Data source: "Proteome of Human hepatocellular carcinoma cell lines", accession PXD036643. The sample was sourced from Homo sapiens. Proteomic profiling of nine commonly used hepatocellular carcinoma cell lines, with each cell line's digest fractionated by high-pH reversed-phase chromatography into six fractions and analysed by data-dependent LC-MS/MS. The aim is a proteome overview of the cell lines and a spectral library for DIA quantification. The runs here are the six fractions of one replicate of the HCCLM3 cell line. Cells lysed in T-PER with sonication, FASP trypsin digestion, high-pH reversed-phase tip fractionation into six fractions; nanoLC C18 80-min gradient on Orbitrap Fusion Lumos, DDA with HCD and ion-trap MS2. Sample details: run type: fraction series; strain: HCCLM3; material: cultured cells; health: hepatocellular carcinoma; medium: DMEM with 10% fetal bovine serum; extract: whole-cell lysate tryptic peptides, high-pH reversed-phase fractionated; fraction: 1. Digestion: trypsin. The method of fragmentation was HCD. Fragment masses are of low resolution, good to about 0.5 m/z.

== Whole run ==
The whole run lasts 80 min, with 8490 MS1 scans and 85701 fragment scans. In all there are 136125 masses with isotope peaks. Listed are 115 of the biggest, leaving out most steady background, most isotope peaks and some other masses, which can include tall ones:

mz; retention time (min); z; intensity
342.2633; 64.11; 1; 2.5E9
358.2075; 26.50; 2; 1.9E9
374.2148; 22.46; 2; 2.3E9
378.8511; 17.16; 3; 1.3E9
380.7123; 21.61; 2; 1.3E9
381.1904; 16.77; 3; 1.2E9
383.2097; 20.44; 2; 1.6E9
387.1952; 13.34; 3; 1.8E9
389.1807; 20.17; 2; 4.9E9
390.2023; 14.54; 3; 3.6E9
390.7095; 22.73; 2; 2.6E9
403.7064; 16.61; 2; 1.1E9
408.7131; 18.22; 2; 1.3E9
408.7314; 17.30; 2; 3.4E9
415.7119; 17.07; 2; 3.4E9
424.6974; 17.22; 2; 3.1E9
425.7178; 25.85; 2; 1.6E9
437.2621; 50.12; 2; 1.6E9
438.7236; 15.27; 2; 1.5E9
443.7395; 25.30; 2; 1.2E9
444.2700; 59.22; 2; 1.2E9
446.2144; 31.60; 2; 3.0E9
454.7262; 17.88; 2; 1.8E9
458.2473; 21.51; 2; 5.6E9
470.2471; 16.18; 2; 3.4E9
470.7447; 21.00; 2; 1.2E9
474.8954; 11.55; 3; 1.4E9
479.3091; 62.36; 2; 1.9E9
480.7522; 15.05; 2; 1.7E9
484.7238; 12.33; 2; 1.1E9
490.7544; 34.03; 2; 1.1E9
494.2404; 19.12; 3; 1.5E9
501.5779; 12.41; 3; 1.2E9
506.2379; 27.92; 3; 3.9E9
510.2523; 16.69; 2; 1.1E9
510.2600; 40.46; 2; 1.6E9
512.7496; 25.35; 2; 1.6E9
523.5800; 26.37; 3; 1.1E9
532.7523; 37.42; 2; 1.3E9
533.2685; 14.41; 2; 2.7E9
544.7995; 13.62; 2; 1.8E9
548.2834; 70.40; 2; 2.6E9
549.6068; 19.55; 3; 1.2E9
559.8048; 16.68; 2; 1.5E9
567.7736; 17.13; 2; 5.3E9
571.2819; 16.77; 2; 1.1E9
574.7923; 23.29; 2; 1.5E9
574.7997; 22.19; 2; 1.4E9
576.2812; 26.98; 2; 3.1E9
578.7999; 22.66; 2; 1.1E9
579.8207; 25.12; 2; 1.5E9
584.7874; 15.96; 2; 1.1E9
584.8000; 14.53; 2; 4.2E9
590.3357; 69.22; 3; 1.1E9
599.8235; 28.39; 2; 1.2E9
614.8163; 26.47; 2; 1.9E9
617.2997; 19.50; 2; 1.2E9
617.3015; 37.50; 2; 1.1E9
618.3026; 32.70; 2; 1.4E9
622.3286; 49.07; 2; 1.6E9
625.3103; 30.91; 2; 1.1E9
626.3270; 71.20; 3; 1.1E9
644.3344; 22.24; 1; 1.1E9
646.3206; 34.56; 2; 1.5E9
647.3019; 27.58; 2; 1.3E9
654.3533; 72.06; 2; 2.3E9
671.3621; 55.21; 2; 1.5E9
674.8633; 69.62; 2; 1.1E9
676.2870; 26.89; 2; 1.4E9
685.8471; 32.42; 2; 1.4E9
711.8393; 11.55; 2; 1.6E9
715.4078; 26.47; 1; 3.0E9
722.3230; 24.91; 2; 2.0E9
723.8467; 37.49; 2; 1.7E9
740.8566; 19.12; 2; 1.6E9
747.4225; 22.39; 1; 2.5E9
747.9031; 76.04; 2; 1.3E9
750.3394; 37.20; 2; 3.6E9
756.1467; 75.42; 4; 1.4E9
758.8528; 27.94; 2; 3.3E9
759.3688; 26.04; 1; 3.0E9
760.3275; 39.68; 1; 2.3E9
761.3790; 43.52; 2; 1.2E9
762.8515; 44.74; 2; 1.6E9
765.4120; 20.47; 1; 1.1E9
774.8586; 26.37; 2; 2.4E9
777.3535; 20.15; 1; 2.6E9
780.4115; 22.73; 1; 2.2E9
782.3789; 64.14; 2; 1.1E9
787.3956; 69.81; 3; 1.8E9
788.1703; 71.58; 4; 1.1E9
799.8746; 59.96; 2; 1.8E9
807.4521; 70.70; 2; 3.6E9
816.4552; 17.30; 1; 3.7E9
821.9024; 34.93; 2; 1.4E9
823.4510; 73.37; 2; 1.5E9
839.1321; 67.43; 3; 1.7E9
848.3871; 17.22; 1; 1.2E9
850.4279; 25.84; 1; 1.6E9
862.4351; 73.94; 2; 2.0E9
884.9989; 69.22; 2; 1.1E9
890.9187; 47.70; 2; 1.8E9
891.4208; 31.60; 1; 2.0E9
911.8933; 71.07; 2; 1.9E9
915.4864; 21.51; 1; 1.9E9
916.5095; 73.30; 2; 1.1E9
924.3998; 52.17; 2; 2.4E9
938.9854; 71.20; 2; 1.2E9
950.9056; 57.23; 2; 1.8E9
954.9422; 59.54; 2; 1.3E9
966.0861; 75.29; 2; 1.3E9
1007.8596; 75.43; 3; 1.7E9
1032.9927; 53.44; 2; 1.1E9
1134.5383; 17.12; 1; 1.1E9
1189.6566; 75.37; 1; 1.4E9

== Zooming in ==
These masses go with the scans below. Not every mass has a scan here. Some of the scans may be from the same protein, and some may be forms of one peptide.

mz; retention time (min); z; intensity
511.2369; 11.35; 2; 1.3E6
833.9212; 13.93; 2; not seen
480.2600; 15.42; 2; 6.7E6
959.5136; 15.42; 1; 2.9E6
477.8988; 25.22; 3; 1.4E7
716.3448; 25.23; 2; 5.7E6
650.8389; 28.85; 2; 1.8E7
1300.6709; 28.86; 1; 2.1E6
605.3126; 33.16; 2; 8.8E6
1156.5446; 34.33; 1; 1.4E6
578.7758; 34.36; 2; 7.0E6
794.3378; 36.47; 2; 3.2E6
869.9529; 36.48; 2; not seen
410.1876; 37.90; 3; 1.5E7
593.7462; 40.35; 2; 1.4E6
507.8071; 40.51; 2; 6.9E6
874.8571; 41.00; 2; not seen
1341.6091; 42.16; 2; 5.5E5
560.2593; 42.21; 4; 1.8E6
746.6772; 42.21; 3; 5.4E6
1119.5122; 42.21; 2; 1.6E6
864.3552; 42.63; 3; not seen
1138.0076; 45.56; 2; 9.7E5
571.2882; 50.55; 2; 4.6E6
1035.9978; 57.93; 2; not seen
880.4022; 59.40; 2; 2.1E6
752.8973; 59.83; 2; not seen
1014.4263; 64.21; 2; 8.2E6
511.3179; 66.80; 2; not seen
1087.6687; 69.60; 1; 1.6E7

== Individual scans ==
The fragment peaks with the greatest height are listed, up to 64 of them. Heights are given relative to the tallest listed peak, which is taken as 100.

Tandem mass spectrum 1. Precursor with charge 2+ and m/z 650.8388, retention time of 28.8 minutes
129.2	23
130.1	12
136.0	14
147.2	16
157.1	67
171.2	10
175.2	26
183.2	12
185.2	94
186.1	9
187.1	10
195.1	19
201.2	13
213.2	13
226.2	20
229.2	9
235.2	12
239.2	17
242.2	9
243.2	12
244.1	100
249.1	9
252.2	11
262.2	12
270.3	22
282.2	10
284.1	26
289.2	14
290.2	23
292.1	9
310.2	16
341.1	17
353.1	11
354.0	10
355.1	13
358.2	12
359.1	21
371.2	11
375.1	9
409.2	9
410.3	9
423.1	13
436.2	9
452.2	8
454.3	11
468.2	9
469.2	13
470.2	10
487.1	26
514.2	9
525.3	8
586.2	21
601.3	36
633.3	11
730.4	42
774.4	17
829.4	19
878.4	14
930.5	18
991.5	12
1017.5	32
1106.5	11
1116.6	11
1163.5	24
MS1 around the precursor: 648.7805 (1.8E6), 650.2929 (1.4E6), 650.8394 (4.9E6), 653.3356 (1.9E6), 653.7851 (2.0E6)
Fragment assignments: y1 +K (147.2), y2 +P (244.1), y3 +D (359.1), y4 +Q (487.1), y6 +GG (601.3), y7 +E (730.4), y8 +V (829.4), y9 +T (930.5), y10 +S (1017.5), y11 +V (1116.6), b2 +AL (185.2), b3 +V (284.1), b4 +S (371.2), y1-H2O (129.2), y2-H2O (226.2), y3-H2O (341.1), y4-H2O (469.2), b4-H2O (353.1), b5-H2O (454.3), a2 (157.1)
Proposed sequence: ALVSTVEGGQDPK
Reliability: almost certain, 99%
Not ruled out: -
Protein: Protein RRP5 homolog (PDCD11, Q14690)

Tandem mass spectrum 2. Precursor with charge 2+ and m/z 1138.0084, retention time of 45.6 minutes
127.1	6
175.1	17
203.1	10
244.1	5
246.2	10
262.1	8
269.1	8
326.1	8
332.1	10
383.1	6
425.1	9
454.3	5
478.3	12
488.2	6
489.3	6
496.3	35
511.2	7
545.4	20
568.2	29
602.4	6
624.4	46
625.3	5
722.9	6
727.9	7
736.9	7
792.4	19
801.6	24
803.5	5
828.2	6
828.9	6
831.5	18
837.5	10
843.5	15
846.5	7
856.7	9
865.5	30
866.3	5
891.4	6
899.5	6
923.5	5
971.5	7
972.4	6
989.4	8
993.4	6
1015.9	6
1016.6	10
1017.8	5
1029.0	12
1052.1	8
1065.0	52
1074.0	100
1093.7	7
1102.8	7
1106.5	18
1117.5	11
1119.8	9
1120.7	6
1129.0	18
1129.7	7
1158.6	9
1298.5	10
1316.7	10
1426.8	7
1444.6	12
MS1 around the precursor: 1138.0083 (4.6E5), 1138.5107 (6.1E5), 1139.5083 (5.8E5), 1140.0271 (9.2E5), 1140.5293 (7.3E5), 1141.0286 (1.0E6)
Fragment assignments: y2 +DK (262.1), y5 +GGL (489.3), y6 +I (602.4), y9 +YSD(+21.98) (989.4), y10 +Q (1117.5), y13 +PTE (1444.6), y13++ (722.9), y15++ +ER (865.5), b2 +AM (203.1), b3 +E (332.1), b7 (831.5), b10 +PTE (1158.6), b14++ (837.5), b19++ (1065.0), y2-H2O (244.1), y9-H2O (971.5), y13-H2O (1426.8), y15-H2O++ (856.7), a2 (175.1), a7 (803.5), parent-H2O++ (1129.0)
Proposed sequence: AMEVDERPTEQYSDIGGLDK plus a sodium ion in place of a proton (+21.982 Da), site not determined
Reliability: highly likely, 90%
Not ruled out: -
Protein: 26S proteasome regulatory subunit 6A (PSMC3, P17980)

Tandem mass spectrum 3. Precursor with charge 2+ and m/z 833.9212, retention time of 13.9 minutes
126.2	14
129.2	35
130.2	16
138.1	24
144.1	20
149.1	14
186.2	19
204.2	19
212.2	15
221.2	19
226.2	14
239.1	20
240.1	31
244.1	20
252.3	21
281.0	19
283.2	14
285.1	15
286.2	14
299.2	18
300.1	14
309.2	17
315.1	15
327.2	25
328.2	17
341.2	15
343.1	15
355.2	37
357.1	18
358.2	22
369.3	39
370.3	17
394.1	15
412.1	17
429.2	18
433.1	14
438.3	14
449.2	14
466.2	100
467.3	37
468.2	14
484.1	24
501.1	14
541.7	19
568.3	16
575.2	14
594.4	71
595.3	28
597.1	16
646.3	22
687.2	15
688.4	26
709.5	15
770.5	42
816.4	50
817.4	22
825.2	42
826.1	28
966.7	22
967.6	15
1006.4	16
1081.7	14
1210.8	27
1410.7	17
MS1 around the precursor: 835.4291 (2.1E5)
Fragment assignments: y3 +PPR (369.3), y4 +P (466.2), y5 +K (594.4), y6 +D (709.5), y8 +KE (966.7), y8++ (484.1), y9 +D (1081.7), y10 +E (1210.8), y12 +SI (1410.7), b2-H2O (239.1), b2-NH3 (240.1), b3-NH3 (327.2), b5-H2O (568.3), a4 (429.2), parent-H2O++ (825.2), y4 M+1 (467.3), y5 M+1 (595.3), y8 M+1 (967.6)
Proposed sequence: QQSIEDKEDKPPPR
Reliability: almost certain, 99%
Not ruled out: -
Protein: Protein PRRC2B (PRRC2B, Q5JSZ5)

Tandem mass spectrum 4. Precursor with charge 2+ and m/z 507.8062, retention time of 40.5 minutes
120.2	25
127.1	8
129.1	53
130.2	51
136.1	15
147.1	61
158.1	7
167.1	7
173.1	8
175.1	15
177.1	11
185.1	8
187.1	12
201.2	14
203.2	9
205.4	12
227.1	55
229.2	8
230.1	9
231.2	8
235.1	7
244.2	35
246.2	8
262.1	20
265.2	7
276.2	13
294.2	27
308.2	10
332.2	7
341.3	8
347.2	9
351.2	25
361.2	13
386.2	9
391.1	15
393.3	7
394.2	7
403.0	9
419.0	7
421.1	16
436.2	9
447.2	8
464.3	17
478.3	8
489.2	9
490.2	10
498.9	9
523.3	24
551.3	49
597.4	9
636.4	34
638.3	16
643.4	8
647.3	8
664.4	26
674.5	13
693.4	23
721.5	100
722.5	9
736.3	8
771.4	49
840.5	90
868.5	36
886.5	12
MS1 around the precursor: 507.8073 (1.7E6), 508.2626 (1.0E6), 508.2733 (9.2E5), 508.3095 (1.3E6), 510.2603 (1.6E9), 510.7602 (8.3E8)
Fragment assignments: y1 +K (147.1), y2 +F (294.2), y3 +G (351.2), y4 +L (464.3), y6 +PL (674.5), y7 +P (771.4), b2 +SR (244.2), b3 +P (341.3), b5 +PL (551.3), b6 +L (664.4), b7 +G (721.5), b8 +F (868.5), y1-H2O (129.1), y4-NH3 (447.2), b2-NH3 (227.1), b4-NH3 (421.1), b6-NH3 (647.3), a5 (523.3), a7 (693.4), y2-H2O or b5++ (276.2), parent-H2O++ (498.9), imm. F (120.2), b7 M+1 (722.5)
Proposed sequence: SRPPLLGFK
Reliability: almost certain, 99%
Not ruled out: -
Protein: Ubiquitin-protein ligase E3C (UBE3C, Q15386)

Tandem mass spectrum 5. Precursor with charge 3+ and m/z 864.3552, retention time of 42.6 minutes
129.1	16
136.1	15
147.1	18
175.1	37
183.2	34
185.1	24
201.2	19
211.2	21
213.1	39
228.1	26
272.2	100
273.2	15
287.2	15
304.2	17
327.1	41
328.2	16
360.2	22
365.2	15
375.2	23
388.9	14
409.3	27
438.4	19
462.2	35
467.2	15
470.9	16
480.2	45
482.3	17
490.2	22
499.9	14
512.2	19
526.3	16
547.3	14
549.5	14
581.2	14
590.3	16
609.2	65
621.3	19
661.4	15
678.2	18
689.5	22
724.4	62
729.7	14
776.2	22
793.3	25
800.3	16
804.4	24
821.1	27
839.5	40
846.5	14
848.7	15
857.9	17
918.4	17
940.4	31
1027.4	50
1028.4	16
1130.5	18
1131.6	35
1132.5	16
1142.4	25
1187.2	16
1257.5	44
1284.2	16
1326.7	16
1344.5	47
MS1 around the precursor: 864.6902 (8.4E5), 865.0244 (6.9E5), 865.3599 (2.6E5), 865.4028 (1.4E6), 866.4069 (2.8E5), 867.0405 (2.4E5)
Fragment assignments: y1 +R (175.1), y2 +P (272.2), y3 +H (409.3), y4 +A (480.2), y5 +E (609.2), y6 +D (724.4), y7 +D (839.5), y8 +T (940.4), y8++ (470.9), y9 +S (1027.4), y10 +D (1142.4), y11 +D (1257.5), y12 +S (1344.5), y13++ +N (729.7), b2 +IN (228.1), y4-H2O (462.2), b2-NH3 (211.2), imm. Y (136.1), y9 M+1 (1028.4)
Proposed sequence: INPDNYGMDLNSDDSTDDEAHPR
Reliability: almost certain, 99%
Not ruled out: -
Protein: Inner centromere protein (INCENP, Q9NQS7)

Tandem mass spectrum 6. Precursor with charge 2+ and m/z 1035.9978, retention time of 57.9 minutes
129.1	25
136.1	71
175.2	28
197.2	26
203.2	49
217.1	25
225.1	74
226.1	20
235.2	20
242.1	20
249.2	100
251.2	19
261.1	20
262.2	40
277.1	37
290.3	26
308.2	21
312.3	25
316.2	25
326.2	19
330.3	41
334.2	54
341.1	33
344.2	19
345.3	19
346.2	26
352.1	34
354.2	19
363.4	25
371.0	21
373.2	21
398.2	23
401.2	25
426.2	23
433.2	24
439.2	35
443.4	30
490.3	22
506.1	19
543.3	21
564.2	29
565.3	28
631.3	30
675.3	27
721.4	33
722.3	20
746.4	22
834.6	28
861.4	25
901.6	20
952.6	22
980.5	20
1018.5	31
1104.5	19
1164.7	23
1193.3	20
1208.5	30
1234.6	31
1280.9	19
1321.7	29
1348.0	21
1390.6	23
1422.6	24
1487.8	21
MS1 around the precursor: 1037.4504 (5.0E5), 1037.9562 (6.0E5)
Fragment assignments: y2 +NK (261.1), y5 +TGA (490.3), y8 +PE(+21.98)Y (901.6), y10 +C(+57.02)F (1208.5), y11 +I (1321.7), y12 +T (1422.6), b3 +ITH (352.1), b4 +S (439.2), y1-H2O (129.1), y4-H2O (371.0), b2-H2O (197.2), b3-H2O (334.2), b6-H2O (631.3), imm. Y (136.1)
Proposed sequence: ITHSPLTIC(+57.02)FPEYTGANK plus a sodium ion in place of a proton (+21.982 Da), site not determined
Reliability: about even, 40%
Not ruled out: -
Protein: Guanine nucleotide-binding protein G(i) subunit alpha-2 (GNAI2, P04899), if the peptide is right

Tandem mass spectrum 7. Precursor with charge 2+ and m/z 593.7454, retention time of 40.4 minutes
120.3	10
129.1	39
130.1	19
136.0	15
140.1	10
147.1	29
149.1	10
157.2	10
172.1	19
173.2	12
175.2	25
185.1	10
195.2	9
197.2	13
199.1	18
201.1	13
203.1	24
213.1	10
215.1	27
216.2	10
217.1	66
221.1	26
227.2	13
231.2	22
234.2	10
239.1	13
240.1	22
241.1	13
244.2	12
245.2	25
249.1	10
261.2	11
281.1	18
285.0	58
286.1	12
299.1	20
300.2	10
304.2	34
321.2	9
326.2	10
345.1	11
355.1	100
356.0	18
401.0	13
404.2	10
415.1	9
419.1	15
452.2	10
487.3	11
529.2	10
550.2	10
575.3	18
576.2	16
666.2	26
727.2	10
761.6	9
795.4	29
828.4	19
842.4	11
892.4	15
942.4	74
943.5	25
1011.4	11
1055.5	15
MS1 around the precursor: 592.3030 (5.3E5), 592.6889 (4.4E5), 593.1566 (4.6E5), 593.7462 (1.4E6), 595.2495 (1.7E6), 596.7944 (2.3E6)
Fragment assignments: y1 +R (175.2), y2 +E (304.2), y3 +D (419.1), y5 +C(+57.02)S (666.2), y6 +E (795.4), y7 +F (942.4), y8 +L (1055.5), b2 +ML (245.2), y1-H2O (157.2), b2-H2O (227.2), a2 (217.1), y7 M+1 (943.5)
Proposed sequence: MLFEC(+57.02)SDER
Reliability: almost certain, 99%
Not ruled out: -
Protein: Kinesin-associated protein 3 (KIFAP3, Q92845)

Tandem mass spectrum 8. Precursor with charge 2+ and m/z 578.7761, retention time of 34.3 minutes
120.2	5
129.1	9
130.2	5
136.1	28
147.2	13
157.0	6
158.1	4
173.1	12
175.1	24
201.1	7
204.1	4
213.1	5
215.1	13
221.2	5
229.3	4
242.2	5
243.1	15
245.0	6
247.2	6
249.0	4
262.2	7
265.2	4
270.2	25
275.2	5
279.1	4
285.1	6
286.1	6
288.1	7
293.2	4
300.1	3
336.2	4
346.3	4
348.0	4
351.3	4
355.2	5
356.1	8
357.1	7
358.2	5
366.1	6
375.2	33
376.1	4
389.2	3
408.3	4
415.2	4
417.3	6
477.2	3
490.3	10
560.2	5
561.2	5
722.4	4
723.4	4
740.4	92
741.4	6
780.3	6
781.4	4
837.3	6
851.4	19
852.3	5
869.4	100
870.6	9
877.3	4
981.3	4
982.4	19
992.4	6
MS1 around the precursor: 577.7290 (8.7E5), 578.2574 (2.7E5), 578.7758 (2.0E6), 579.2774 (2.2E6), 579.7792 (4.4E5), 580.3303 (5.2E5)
Fragment assignments: y2 +SR (262.2), y3 +L (375.2), y4 +D (490.3), y6 +YS (740.4), y7 +E (869.4), b3 +SSI (288.1), b4 +E (417.3), y5-NH3 (560.2), y6-H2O (722.4), y6-NH3 (723.4), y7-H2O (851.4), b3-H2O (270.2), b8-H2O (877.3), a2 (147.2), a4 (389.2), b2 or y1 (175.1), b9 or y8 (982.4), imm. Y (136.1), y3 M+1 (376.1), y6 M+1 (741.4), y7 M+1 (870.6)
Proposed sequence: SSIEYSDLSR
Reliability: almost certain, 99%
Not ruled out: -
Protein: Ubiquitin-protein ligase E3C (UBE3C, Q15386)

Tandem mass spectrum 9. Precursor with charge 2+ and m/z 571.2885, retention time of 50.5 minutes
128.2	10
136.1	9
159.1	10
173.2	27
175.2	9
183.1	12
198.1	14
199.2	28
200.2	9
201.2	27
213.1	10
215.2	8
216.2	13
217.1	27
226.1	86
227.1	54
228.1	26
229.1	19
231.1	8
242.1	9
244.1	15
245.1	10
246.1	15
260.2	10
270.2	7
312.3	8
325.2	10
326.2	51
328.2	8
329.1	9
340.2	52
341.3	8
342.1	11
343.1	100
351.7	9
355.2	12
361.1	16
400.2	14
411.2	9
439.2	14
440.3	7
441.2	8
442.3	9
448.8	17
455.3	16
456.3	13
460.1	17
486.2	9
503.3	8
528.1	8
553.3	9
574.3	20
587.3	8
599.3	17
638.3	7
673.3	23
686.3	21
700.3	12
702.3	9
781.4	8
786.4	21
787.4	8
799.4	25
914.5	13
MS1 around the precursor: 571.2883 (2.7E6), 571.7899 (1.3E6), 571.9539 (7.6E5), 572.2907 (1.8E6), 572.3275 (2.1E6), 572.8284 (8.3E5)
Fragment assignments: y2 +QV (246.1), y3 +P (343.1), b2 +VT (201.2), b5 +SGD (460.1), b7 +PE (686.3), b8 +L (799.4), y3-H2O (325.2), y3-NH3 (326.2), y4-NH3 (439.2), b2-H2O (183.1), b3-H2O (270.2), b4-NH3 (328.2), b5-H2O (442.3), b8-H2O (781.4), a2 (173.2), a3 (260.2)
Proposed sequence: VTSGDPELPQV
Reliability: almost certain, 99%
Not ruled out: -
Protein: Proepiregulin (EREG, O14944)

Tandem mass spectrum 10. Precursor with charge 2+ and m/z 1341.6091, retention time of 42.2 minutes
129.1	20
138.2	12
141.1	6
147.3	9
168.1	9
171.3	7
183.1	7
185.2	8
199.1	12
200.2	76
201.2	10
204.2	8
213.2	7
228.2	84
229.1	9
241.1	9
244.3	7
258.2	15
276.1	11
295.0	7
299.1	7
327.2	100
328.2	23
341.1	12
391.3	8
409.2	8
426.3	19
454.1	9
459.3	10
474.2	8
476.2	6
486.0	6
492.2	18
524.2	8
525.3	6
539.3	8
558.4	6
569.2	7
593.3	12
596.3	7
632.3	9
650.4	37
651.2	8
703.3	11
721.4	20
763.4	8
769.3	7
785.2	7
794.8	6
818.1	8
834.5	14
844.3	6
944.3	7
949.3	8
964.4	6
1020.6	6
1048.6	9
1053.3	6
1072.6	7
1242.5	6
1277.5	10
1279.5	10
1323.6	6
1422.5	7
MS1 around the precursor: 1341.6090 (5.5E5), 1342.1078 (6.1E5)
Fragment assignments: y1 +K (147.3), y2 +E (276.1), y3 +D (391.3), y4 +T (492.2), y5 +T (593.3), y6 +G (650.4), y7 +A (721.4), y8 +L (834.5), b2 +NI (228.2), b3 +V (327.2), b4 +V (426.3), b5 +I (539.3), y1-H2O (129.1), y2-H2O (258.2), y4-H2O (474.2), y6-H2O (632.3), y7-H2O (703.3), b4-NH3 (409.2), a2 (200.2), y6 M+1 (651.2)
Proposed sequence: NIVVIDDDKSETC(+57.02)NEDLAGTTDEK as its M+1 isotope
Reliability: almost certain, 98%
Not ruled out: -
Protein: ETS-related transcription factor Elf-2 (ELF2, Q15723)

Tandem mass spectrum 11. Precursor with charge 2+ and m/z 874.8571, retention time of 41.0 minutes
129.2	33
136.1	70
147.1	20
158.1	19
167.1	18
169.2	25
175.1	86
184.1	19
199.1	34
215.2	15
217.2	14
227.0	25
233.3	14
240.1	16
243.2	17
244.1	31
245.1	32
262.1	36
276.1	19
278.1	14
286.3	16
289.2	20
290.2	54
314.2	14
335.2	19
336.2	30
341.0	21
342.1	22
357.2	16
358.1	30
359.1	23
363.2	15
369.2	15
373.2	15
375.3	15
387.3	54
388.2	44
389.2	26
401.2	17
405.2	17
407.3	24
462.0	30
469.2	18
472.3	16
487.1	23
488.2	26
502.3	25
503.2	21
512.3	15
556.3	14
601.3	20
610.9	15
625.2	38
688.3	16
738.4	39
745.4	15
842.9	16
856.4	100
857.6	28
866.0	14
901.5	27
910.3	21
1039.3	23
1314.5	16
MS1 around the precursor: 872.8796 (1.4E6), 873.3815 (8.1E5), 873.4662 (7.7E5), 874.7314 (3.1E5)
Fragment assignments: y1 +R (175.1), y2 +D (290.2), y3 +D (405.2), y4 +G (462.0), y5 +Y (625.2), y6 +L (738.4), y7 +Y (901.5), y12++ (745.4), b3 +QMD (375.3), y1-NH3 (158.1), b2-NH3 (243.2), b3-H2O (357.2), b3-NH3 (358.1), b4-NH3 (487.1), parent-H2O++ (866.0), imm. Y (136.1)
Proposed sequence: QMDESEQYLYGDDR
Reliability: almost certain, 99%
Not ruled out: -
Protein: Kinesin-associated protein 3 (KIFAP3, Q92845)

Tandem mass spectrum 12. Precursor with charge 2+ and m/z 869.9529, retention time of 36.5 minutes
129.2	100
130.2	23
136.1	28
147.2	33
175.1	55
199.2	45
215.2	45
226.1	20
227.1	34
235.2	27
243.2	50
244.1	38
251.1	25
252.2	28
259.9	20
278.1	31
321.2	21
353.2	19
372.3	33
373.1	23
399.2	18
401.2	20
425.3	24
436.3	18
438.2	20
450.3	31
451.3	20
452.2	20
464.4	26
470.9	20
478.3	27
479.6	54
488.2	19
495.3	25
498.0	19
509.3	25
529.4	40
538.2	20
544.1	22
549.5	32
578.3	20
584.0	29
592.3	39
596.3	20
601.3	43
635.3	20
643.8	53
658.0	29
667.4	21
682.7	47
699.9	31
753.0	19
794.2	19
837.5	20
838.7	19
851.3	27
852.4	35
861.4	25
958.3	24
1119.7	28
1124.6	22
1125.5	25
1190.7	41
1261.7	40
Fragment assignments: y1 +K (147.2), y2 +M (278.1), y3 +F (425.3), y4 +I (538.2), y6 +SG (682.7), y11 (1119.7), y12 +A (1190.7), y13 +A (1261.7), y14++ +H (699.9), b2 +II (227.1), b4 +NH (478.3), b5 +A (549.5), b11++ (529.4), b14++ +SGI (658.0), y1-H2O (129.2), a2 (199.2), parent-H2O++ (861.4)
Proposed sequence: IINHAAGSHGVSGIFMK
Reliability: almost certain, 99%
Not ruled out: -
Protein: Endoplasmic reticulum-Golgi intermediate compartment protein 2 (ERGIC2, Q96RQ1)

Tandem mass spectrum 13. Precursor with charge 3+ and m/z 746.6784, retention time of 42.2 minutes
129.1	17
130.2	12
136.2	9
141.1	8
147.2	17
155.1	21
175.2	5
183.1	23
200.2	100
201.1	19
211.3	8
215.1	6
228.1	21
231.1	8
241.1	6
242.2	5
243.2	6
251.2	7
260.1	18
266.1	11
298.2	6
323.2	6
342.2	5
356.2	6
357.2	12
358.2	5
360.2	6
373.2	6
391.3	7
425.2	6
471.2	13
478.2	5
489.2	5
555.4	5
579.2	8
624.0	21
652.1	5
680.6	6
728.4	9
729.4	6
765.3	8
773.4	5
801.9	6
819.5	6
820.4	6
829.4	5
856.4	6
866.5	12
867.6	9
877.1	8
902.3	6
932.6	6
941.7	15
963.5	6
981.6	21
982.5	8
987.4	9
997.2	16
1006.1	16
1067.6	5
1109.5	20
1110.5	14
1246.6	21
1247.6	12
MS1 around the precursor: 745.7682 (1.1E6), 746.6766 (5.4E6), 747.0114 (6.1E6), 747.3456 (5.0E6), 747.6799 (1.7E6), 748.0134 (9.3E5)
Fragment assignments: y1 +K (147.2), y2 +L (260.1), y3 +M (391.3), y4 +S (478.2), y5 +T (579.2), y7 +GE (765.3), y8 +T (866.5), y10 +KD (1109.5), y10++ (555.4), y11 +H (1246.6), y11++ (624.0), y12++ +L (680.6), y14++ +DY (819.5), y15++ +D (877.1), y16++ +E (941.7), y17++ +E (1006.1), b2 +NL (228.1), b3 +E (357.2), y1-H2O (129.1), y2-NH3 (243.2), y3-H2O (373.2), y9-H2O (963.5), b12-H2O++ (728.4), a2 (200.2), imm. Y (136.2), y10 M+1 (1110.5), y11 M+1 (1247.6)
Proposed sequence: NLEEDDYLHKDTGETSMLK
Reliability: almost certain, 99%
Not ruled out: -
Protein: STEAP1 protein (STEAP1, Q9UHE8)

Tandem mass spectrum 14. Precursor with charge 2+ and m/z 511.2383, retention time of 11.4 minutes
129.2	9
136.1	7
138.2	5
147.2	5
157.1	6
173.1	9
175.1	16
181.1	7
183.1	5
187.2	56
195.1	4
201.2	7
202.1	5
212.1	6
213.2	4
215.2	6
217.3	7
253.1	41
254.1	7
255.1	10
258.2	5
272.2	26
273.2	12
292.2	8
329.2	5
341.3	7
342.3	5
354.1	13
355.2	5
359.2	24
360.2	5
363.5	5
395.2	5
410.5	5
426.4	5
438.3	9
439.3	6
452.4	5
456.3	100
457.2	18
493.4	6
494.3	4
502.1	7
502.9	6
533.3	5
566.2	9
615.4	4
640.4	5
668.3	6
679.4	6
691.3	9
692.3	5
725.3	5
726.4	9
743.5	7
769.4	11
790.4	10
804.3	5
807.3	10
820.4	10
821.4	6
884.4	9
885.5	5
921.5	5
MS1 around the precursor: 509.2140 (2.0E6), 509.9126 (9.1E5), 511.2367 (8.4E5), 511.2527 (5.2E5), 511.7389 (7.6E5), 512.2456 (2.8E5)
Fragment assignments: y1 +R (175.1), y2 +P (272.2), y3 +S (359.2), y4 +P (456.3), y6 +PD (668.3), y7 +T (769.4), y8 +D (884.4), b2 +HD (253.1), b3 +T (354.1), b5 +PD (566.2), y1-H2O (157.1), y2-NH3 (255.1), y4-H2O (438.3), y3 M+1 (360.2), y4 M+1 (457.2), y8 M+1 (885.5)
Proposed sequence: HDTPDPSPR
Reliability: almost certain, 99%
Not ruled out: -
Protein: BUD13 homolog (BUD13, Q9BRD0)

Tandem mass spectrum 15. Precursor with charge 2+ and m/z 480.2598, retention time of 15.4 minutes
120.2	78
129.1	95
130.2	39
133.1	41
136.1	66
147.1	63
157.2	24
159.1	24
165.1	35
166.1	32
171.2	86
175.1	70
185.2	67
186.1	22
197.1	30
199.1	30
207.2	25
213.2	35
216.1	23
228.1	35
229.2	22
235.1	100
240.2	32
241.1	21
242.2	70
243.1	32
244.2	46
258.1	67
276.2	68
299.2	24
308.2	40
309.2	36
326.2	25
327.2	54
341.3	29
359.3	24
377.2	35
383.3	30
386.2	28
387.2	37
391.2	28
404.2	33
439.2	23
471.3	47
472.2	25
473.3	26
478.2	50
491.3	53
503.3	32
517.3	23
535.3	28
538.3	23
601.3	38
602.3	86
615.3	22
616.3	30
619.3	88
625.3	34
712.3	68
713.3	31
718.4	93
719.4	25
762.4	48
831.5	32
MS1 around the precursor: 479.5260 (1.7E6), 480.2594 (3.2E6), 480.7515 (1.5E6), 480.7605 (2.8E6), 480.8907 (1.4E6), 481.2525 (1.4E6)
Fragment assignments: y1 +K (147.1), y2 +E (276.2), y3 +T (377.2), y4 +N (491.3), y5 +Q (619.3), y6 +V (718.4), y7 +L (831.5), b2 +GA (129.1), b3 +L (242.2), b4 +V (341.3), y3-H2O (359.3), y4-H2O (473.3), parent-H2O++ (471.3), y6 M+1 (719.4)
Proposed sequence: GALVQNTEK
Reliability: almost certain, 99%
Not ruled out: -
Protein: Serine/threonine-protein phosphatase 6 regulatory subunit 1 (PPP6R1, Q9UPN7)

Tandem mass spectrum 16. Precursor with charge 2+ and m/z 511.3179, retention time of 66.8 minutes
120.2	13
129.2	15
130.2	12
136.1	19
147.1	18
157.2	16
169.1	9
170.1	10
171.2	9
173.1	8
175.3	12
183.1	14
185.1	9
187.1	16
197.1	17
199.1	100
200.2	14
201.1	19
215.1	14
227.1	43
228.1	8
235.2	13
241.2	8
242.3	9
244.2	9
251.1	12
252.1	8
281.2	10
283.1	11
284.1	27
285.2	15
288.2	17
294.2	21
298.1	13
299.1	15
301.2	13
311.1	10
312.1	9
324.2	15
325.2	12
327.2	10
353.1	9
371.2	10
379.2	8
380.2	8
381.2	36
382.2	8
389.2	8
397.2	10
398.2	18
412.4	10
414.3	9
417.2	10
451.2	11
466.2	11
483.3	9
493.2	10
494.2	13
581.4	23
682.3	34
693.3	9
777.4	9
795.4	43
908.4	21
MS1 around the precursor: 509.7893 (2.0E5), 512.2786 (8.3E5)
Fragment assignments: y1 +K (147.1), y2 +F (294.2), y3 +S (381.2), y4 +L (494.2), y5 +S (581.4), y6 +T (682.3), y7 +L (795.4), y7++ (398.2), y8 +L (908.4), b2 +LL (227.1), y7-H2O (777.4), a2 (199.1), y3 M+1 (382.2)
Proposed sequence: LLLTSLSFK
Reliability: almost certain, 99%
Not ruled out: -
Protein: Protein RRP5 homolog (PDCD11, Q14690)

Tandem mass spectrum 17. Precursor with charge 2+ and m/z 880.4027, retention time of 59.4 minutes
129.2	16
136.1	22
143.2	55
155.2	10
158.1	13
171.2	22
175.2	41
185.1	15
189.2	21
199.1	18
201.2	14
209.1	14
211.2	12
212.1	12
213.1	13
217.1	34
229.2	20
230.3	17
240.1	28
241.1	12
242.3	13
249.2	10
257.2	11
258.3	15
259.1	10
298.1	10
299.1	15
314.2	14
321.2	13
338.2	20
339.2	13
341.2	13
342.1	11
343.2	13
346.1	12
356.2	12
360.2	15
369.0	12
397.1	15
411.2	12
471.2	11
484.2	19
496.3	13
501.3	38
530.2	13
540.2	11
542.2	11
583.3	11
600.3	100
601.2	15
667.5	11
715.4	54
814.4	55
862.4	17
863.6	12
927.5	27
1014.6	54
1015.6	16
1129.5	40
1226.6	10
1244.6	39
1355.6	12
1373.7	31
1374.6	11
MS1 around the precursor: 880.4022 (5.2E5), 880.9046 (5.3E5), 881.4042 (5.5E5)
Fragment assignments: y1 +R (175.2), y2 +Y (338.2), y3 +Y (501.3), y4 +V (600.3), y5 +D (715.4), y6 +V (814.4), y7 +L (927.5), y8 +S (1014.6), y9 +D (1129.5), y10 +D (1244.6), y11 +E (1373.7), b2 +GL (171.2), b3 +S (258.3), y1-NH3 (158.1), y2-NH3 (321.2), y3-NH3 (484.2), y4-NH3 (583.3), y10-H2O (1226.6), y11-H2O (1355.6), b3-H2O (240.1), a2 (143.2), imm. Y (136.1), y4 M+1 (601.2), y8 M+1 (1015.6), y11 M+1 (1374.6)
Proposed sequence: GLSEEDDSLVDVYYR
Reliability: almost certain, 99%
Not ruled out: -
Protein: Protein RRP5 homolog (PDCD11, Q14690)

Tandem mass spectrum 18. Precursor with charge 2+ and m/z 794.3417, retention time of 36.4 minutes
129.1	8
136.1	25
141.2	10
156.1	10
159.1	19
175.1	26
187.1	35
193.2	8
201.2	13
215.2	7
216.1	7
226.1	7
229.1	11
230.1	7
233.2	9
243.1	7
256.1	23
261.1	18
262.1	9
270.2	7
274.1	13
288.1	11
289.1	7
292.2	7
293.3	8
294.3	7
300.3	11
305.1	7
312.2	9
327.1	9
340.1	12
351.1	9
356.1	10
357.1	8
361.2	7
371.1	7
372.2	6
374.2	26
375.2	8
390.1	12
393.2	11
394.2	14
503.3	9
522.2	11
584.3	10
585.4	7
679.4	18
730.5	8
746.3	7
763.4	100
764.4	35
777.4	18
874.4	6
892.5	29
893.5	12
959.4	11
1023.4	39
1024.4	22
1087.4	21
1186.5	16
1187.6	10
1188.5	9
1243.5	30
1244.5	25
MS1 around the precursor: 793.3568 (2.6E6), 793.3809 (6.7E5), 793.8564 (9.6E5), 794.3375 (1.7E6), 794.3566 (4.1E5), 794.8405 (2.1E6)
Fragment assignments: y1 +R (175.1), y3 +AQ (374.2), y4 +E (503.3), y6 +PY (763.4), y7 +E (892.5), y8 +M (1023.4), y9 +Y (1186.5), y10 +G (1243.5), b2 +GE (187.1), b3 +S (274.1), y3-H2O (356.1), y6-NH3 (746.3), y7-H2O (874.4), b3-H2O (256.1), b4-H2O (327.1), a2 (159.1), imm. Y (136.1), y3 M+1 (375.2), y6 M+1 (764.4), y7 M+1 (893.5), y8 M+1 (1024.4), y9 M+1 (1187.6), y10 M+1 (1244.5)
Proposed sequence: GESAGYMEPYEAQR
Reliability: almost certain, 99%
Not ruled out: -
Protein: SH2 domain-containing adapter protein B (SHB, Q15464)

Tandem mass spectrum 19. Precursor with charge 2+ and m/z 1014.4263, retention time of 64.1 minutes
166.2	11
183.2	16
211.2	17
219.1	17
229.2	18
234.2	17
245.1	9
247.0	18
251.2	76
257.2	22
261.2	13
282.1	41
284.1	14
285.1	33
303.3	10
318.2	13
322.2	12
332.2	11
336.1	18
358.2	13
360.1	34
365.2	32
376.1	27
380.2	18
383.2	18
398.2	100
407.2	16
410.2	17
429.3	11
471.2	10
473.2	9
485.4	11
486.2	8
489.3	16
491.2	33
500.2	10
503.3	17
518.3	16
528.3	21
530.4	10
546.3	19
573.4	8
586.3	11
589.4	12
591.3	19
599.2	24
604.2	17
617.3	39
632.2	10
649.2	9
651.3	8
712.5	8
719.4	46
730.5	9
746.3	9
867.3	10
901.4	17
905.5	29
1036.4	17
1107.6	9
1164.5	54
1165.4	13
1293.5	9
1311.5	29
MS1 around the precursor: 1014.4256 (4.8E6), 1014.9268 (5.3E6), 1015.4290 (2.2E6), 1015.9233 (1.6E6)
Fragment assignments: y2 +RK (303.3), y4 +AE (503.3), y5 +E (632.2), y6 +S (719.4), y8 +AD (905.5), y10 +SD (1107.6), y11 +G (1164.5), y12 +F (1311.5), b2 +(+42.01)-AD (229.2), b3 +M (360.1), b4 +E (489.3), b5 +D (604.2), y2-H2O (285.1), y4-H2O (485.4), y12-H2O (1293.5), b2-H2O (211.2), b4-H2O (471.2), b5-H2O (586.3), a3 (332.2), y11 M+1 (1165.4)
Proposed sequence: (+42.01)-ADMEDLFGSDADSEAERK
Reliability: almost certain, 99%
Not ruled out: -
Protein: RNA polymerase-associated protein LEO1 (LEO1, Q8WVC0)

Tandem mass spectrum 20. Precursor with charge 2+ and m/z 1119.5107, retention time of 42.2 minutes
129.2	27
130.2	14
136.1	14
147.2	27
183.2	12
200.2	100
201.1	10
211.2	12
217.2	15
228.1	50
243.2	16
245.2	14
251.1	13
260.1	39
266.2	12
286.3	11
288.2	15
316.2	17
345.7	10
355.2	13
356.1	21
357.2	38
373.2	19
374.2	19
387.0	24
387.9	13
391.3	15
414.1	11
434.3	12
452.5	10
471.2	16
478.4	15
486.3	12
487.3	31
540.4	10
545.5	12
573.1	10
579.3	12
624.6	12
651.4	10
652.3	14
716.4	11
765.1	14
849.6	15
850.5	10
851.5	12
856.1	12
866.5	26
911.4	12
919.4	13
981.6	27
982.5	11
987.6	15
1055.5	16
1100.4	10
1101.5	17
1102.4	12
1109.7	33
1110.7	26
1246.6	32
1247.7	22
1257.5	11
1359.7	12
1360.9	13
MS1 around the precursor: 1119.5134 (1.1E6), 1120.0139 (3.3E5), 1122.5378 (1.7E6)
The same neutral mass as scan 13, in a different charge state and at about the same time. Shared peaks include scan 13's y1, y2, y3, y4, y5, y8, y10 and y11.
Fragment assignments: y1 +K (147.2), y2 +L (260.1), y3 +M (391.3), y4 +S (478.4), y5 +T (579.3), y8 +TGE (866.5), y9 +D (981.6), y10 +K (1109.7), y11 +H (1246.6), y12 +L (1359.7), b2 +NL (228.1), b3 +E (357.2), b4 +E (486.3), b6 +DD (716.4), b10 (1257.5), y1-H2O (129.2), y2-NH3 (243.2), y3-NH3 (374.2), b2-NH3 (211.2), a2 (200.2), a7 (851.5), imm. Y (136.1), y9 M+1 (982.5), y11 M+1 (1247.7)
Proposed sequence: NLEEDDYLHKDTGETSMLK
Reliability: almost certain, 99%
Not ruled out: -
Protein: STEAP1 protein (STEAP1, Q9UHE8)

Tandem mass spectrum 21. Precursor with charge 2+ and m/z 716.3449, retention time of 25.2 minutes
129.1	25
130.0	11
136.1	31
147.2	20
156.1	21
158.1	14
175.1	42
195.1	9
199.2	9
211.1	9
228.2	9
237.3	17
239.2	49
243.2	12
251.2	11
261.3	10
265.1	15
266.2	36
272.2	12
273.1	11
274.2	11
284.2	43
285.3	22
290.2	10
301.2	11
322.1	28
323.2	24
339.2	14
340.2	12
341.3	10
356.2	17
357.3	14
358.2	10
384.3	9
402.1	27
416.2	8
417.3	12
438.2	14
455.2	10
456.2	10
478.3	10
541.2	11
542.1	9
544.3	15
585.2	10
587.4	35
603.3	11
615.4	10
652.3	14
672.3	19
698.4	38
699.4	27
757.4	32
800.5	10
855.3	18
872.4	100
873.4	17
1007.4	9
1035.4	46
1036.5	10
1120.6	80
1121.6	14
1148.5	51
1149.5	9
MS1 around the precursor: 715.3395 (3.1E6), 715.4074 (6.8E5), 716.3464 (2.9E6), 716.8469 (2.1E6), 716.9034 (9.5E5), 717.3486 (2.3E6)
Fragment assignments: y1 +K (147.2), y2 +H (284.2), b3 +RNL (384.3), b6 +EED (757.4), b7 +D (872.4), b8 +Y (1035.4), b9 +L (1148.5), y2-H2O (266.2), a2 (243.2), a3 (356.2), a8 (1007.4), a1 or y1-H2O (129.1), imm. Y (136.1), b7 M+1 (873.4), b8 M+1 (1036.5), b9 M+1 (1149.5)
Proposed sequence: RNLEEDDYLHK
Reliability: almost certain, 99%
Not ruled out: -
Protein: STEAP1 protein (STEAP1, Q9UHE8)

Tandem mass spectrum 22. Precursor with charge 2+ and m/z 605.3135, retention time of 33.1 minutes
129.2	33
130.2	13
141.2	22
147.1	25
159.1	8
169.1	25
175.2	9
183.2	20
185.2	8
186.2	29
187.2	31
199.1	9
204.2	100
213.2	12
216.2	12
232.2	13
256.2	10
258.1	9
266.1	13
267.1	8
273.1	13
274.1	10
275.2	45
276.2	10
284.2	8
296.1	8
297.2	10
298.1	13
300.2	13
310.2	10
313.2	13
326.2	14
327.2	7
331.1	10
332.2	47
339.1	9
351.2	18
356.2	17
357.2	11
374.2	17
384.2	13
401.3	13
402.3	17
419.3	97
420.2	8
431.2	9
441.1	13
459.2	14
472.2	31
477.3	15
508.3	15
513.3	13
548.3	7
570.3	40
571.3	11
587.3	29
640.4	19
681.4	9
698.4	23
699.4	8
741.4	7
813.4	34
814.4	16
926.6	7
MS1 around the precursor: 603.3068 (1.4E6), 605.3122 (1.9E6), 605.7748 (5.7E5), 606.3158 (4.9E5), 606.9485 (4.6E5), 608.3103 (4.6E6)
Fragment assignments: y1 +R (175.2), y2 +G (232.2), y5 +PAI (513.3), y6 +G (570.3), y7 +Q (698.4), y8 +D (813.4), y9 +I (926.6), b2 +EG (187.2), b3 +P (284.2), b6 +IDQ (640.4), y7-NH3 (681.4), b2-H2O (169.1), b3-H2O (266.1), a2 (159.1), a3 (256.2), y6 M+1 (571.3), y7 M+1 (699.4), y8 M+1 (814.4)
Proposed sequence: EGPIDQGPAIGR
Reliability: almost certain, 99%
Not ruled out: -
Protein: Alpha-(1,6)-fucosyltransferase (FUT8, Q9BYC5)

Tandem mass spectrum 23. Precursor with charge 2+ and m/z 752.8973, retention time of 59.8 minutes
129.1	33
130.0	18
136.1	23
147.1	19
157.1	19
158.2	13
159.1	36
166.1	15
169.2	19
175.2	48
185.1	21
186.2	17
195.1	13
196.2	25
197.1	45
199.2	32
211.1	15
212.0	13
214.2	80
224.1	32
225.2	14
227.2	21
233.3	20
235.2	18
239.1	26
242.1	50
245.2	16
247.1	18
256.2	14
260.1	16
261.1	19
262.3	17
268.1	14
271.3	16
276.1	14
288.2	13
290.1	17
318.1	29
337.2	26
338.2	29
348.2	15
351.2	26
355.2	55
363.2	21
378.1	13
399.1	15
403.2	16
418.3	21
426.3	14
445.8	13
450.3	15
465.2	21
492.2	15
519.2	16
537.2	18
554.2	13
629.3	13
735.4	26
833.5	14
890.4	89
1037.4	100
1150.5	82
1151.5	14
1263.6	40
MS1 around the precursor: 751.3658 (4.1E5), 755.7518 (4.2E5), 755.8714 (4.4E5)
Fragment assignments: y1 +R (175.2), y2 +T (276.1), y3 +S (363.2), y4 +E (492.2), y5 +H (629.3), y8 +GGF (890.4), y8++ (445.8), y9 +F (1037.4), y9++ (519.2), y10 +L (1150.5), y11 +I (1263.6), b2 +QL (242.1), b3 +I (355.2), y1-H2O (157.1), b2-H2O (224.1), b3-H2O (337.2), b3-NH3 (338.2), b4-H2O (450.3), a2 (214.2), y10 M+1 (1151.5)
Proposed sequence: QLILFGGFHESTR
Reliability: almost certain, 99%
Not ruled out: -
Protein: Kelch domain-containing protein 4 (KLHDC4, Q8TBB5)

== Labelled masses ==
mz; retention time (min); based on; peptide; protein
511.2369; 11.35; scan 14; HDTPDPSPR; BUD13
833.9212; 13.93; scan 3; QQSIEDKEDKPPPR; PRRC2B
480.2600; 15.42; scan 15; GALVQNTEK; PPP6R1
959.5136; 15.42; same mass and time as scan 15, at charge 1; GALVQNTEK; PPP6R1
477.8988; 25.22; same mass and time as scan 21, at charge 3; RNLEEDDYLHK; STEAP1
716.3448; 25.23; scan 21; RNLEEDDYLHK; STEAP1
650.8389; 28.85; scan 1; ALVSTVEGGQDPK; PDCD11
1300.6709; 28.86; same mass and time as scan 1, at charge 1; ALVSTVEGGQDPK; PDCD11
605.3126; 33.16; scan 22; EGPIDQGPAIGR; FUT8
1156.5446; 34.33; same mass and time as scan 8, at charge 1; SSIEYSDLSR; UBE3C
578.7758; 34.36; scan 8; SSIEYSDLSR; UBE3C
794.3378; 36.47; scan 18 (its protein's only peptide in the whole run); GESAGYMEPYEAQR; SHB (rests on one peptide)
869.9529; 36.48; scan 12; IINHAAGSHGVSGIFMK; ERGIC2
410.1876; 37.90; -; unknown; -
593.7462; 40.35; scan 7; MLFEC(+57.02)SDER; KIFAP3
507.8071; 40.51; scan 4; SRPPLLGFK; UBE3C
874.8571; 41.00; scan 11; QMDESEQYLYGDDR; KIFAP3
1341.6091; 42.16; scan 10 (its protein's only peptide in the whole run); NIVVIDDDKSETC(+57.02)NEDLAGTTDEK as its M+1 isotope; ELF2 (rests on one peptide)
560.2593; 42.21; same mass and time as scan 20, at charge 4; NLEEDDYLHKDTGETSMLK; STEAP1
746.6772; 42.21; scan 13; NLEEDDYLHKDTGETSMLK; STEAP1
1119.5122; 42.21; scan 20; NLEEDDYLHKDTGETSMLK; STEAP1
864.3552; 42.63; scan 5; INPDNYGMDLNSDDSTDDEAHPR; INCENP
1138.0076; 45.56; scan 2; AMEVDERPTEQYSDIGGLDK with a sodium ion in place of a proton (+21.982 Da) (unlocalised); PSMC3
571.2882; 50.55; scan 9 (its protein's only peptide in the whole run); VTSGDPELPQV; EREG (rests on one peptide)
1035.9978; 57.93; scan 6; ITHSPLTIC(+57.02)FPEYTGANK, carrying a sodium ion in place of a proton (+21.982 Da) at an undetermined site (only a guess); GNAI2, if the peptide is right
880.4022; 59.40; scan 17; GLSEEDDSLVDVYYR; PDCD11
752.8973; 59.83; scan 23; QLILFGGFHESTR; KLHDC4
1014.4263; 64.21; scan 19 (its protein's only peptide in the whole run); (+42.01)-ADMEDLFGSDADSEAERK; LEO1 (rests on one peptide)
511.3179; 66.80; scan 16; LLLTSLSFK; PDCD11
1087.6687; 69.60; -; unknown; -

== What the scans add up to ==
- Scans 1, 16 and 17: 3 peptides of Protein RRP5 homolog (PDCD11, Q14690). These scans cover residues 709-721, 1180-1188 and 1491-1505 of its 1871 residues.
- Scans 4 and 8: 2 peptides of Ubiquitin-protein ligase E3C (UBE3C, Q15386). These scans cover residues 221-230 and 1019-1027 of its 1083 residues.
- Scans 7 and 11: 2 peptides of Kinesin-associated protein 3 (KIFAP3, Q92845). These scans cover residues 432-440 and 691-704 of its 792 residues.
- Scans 13, 20 and 21: 2 peptides of STEAP1 protein (STEAP1, Q9UHE8). These scans cover residues 20-39 of its 339 residues.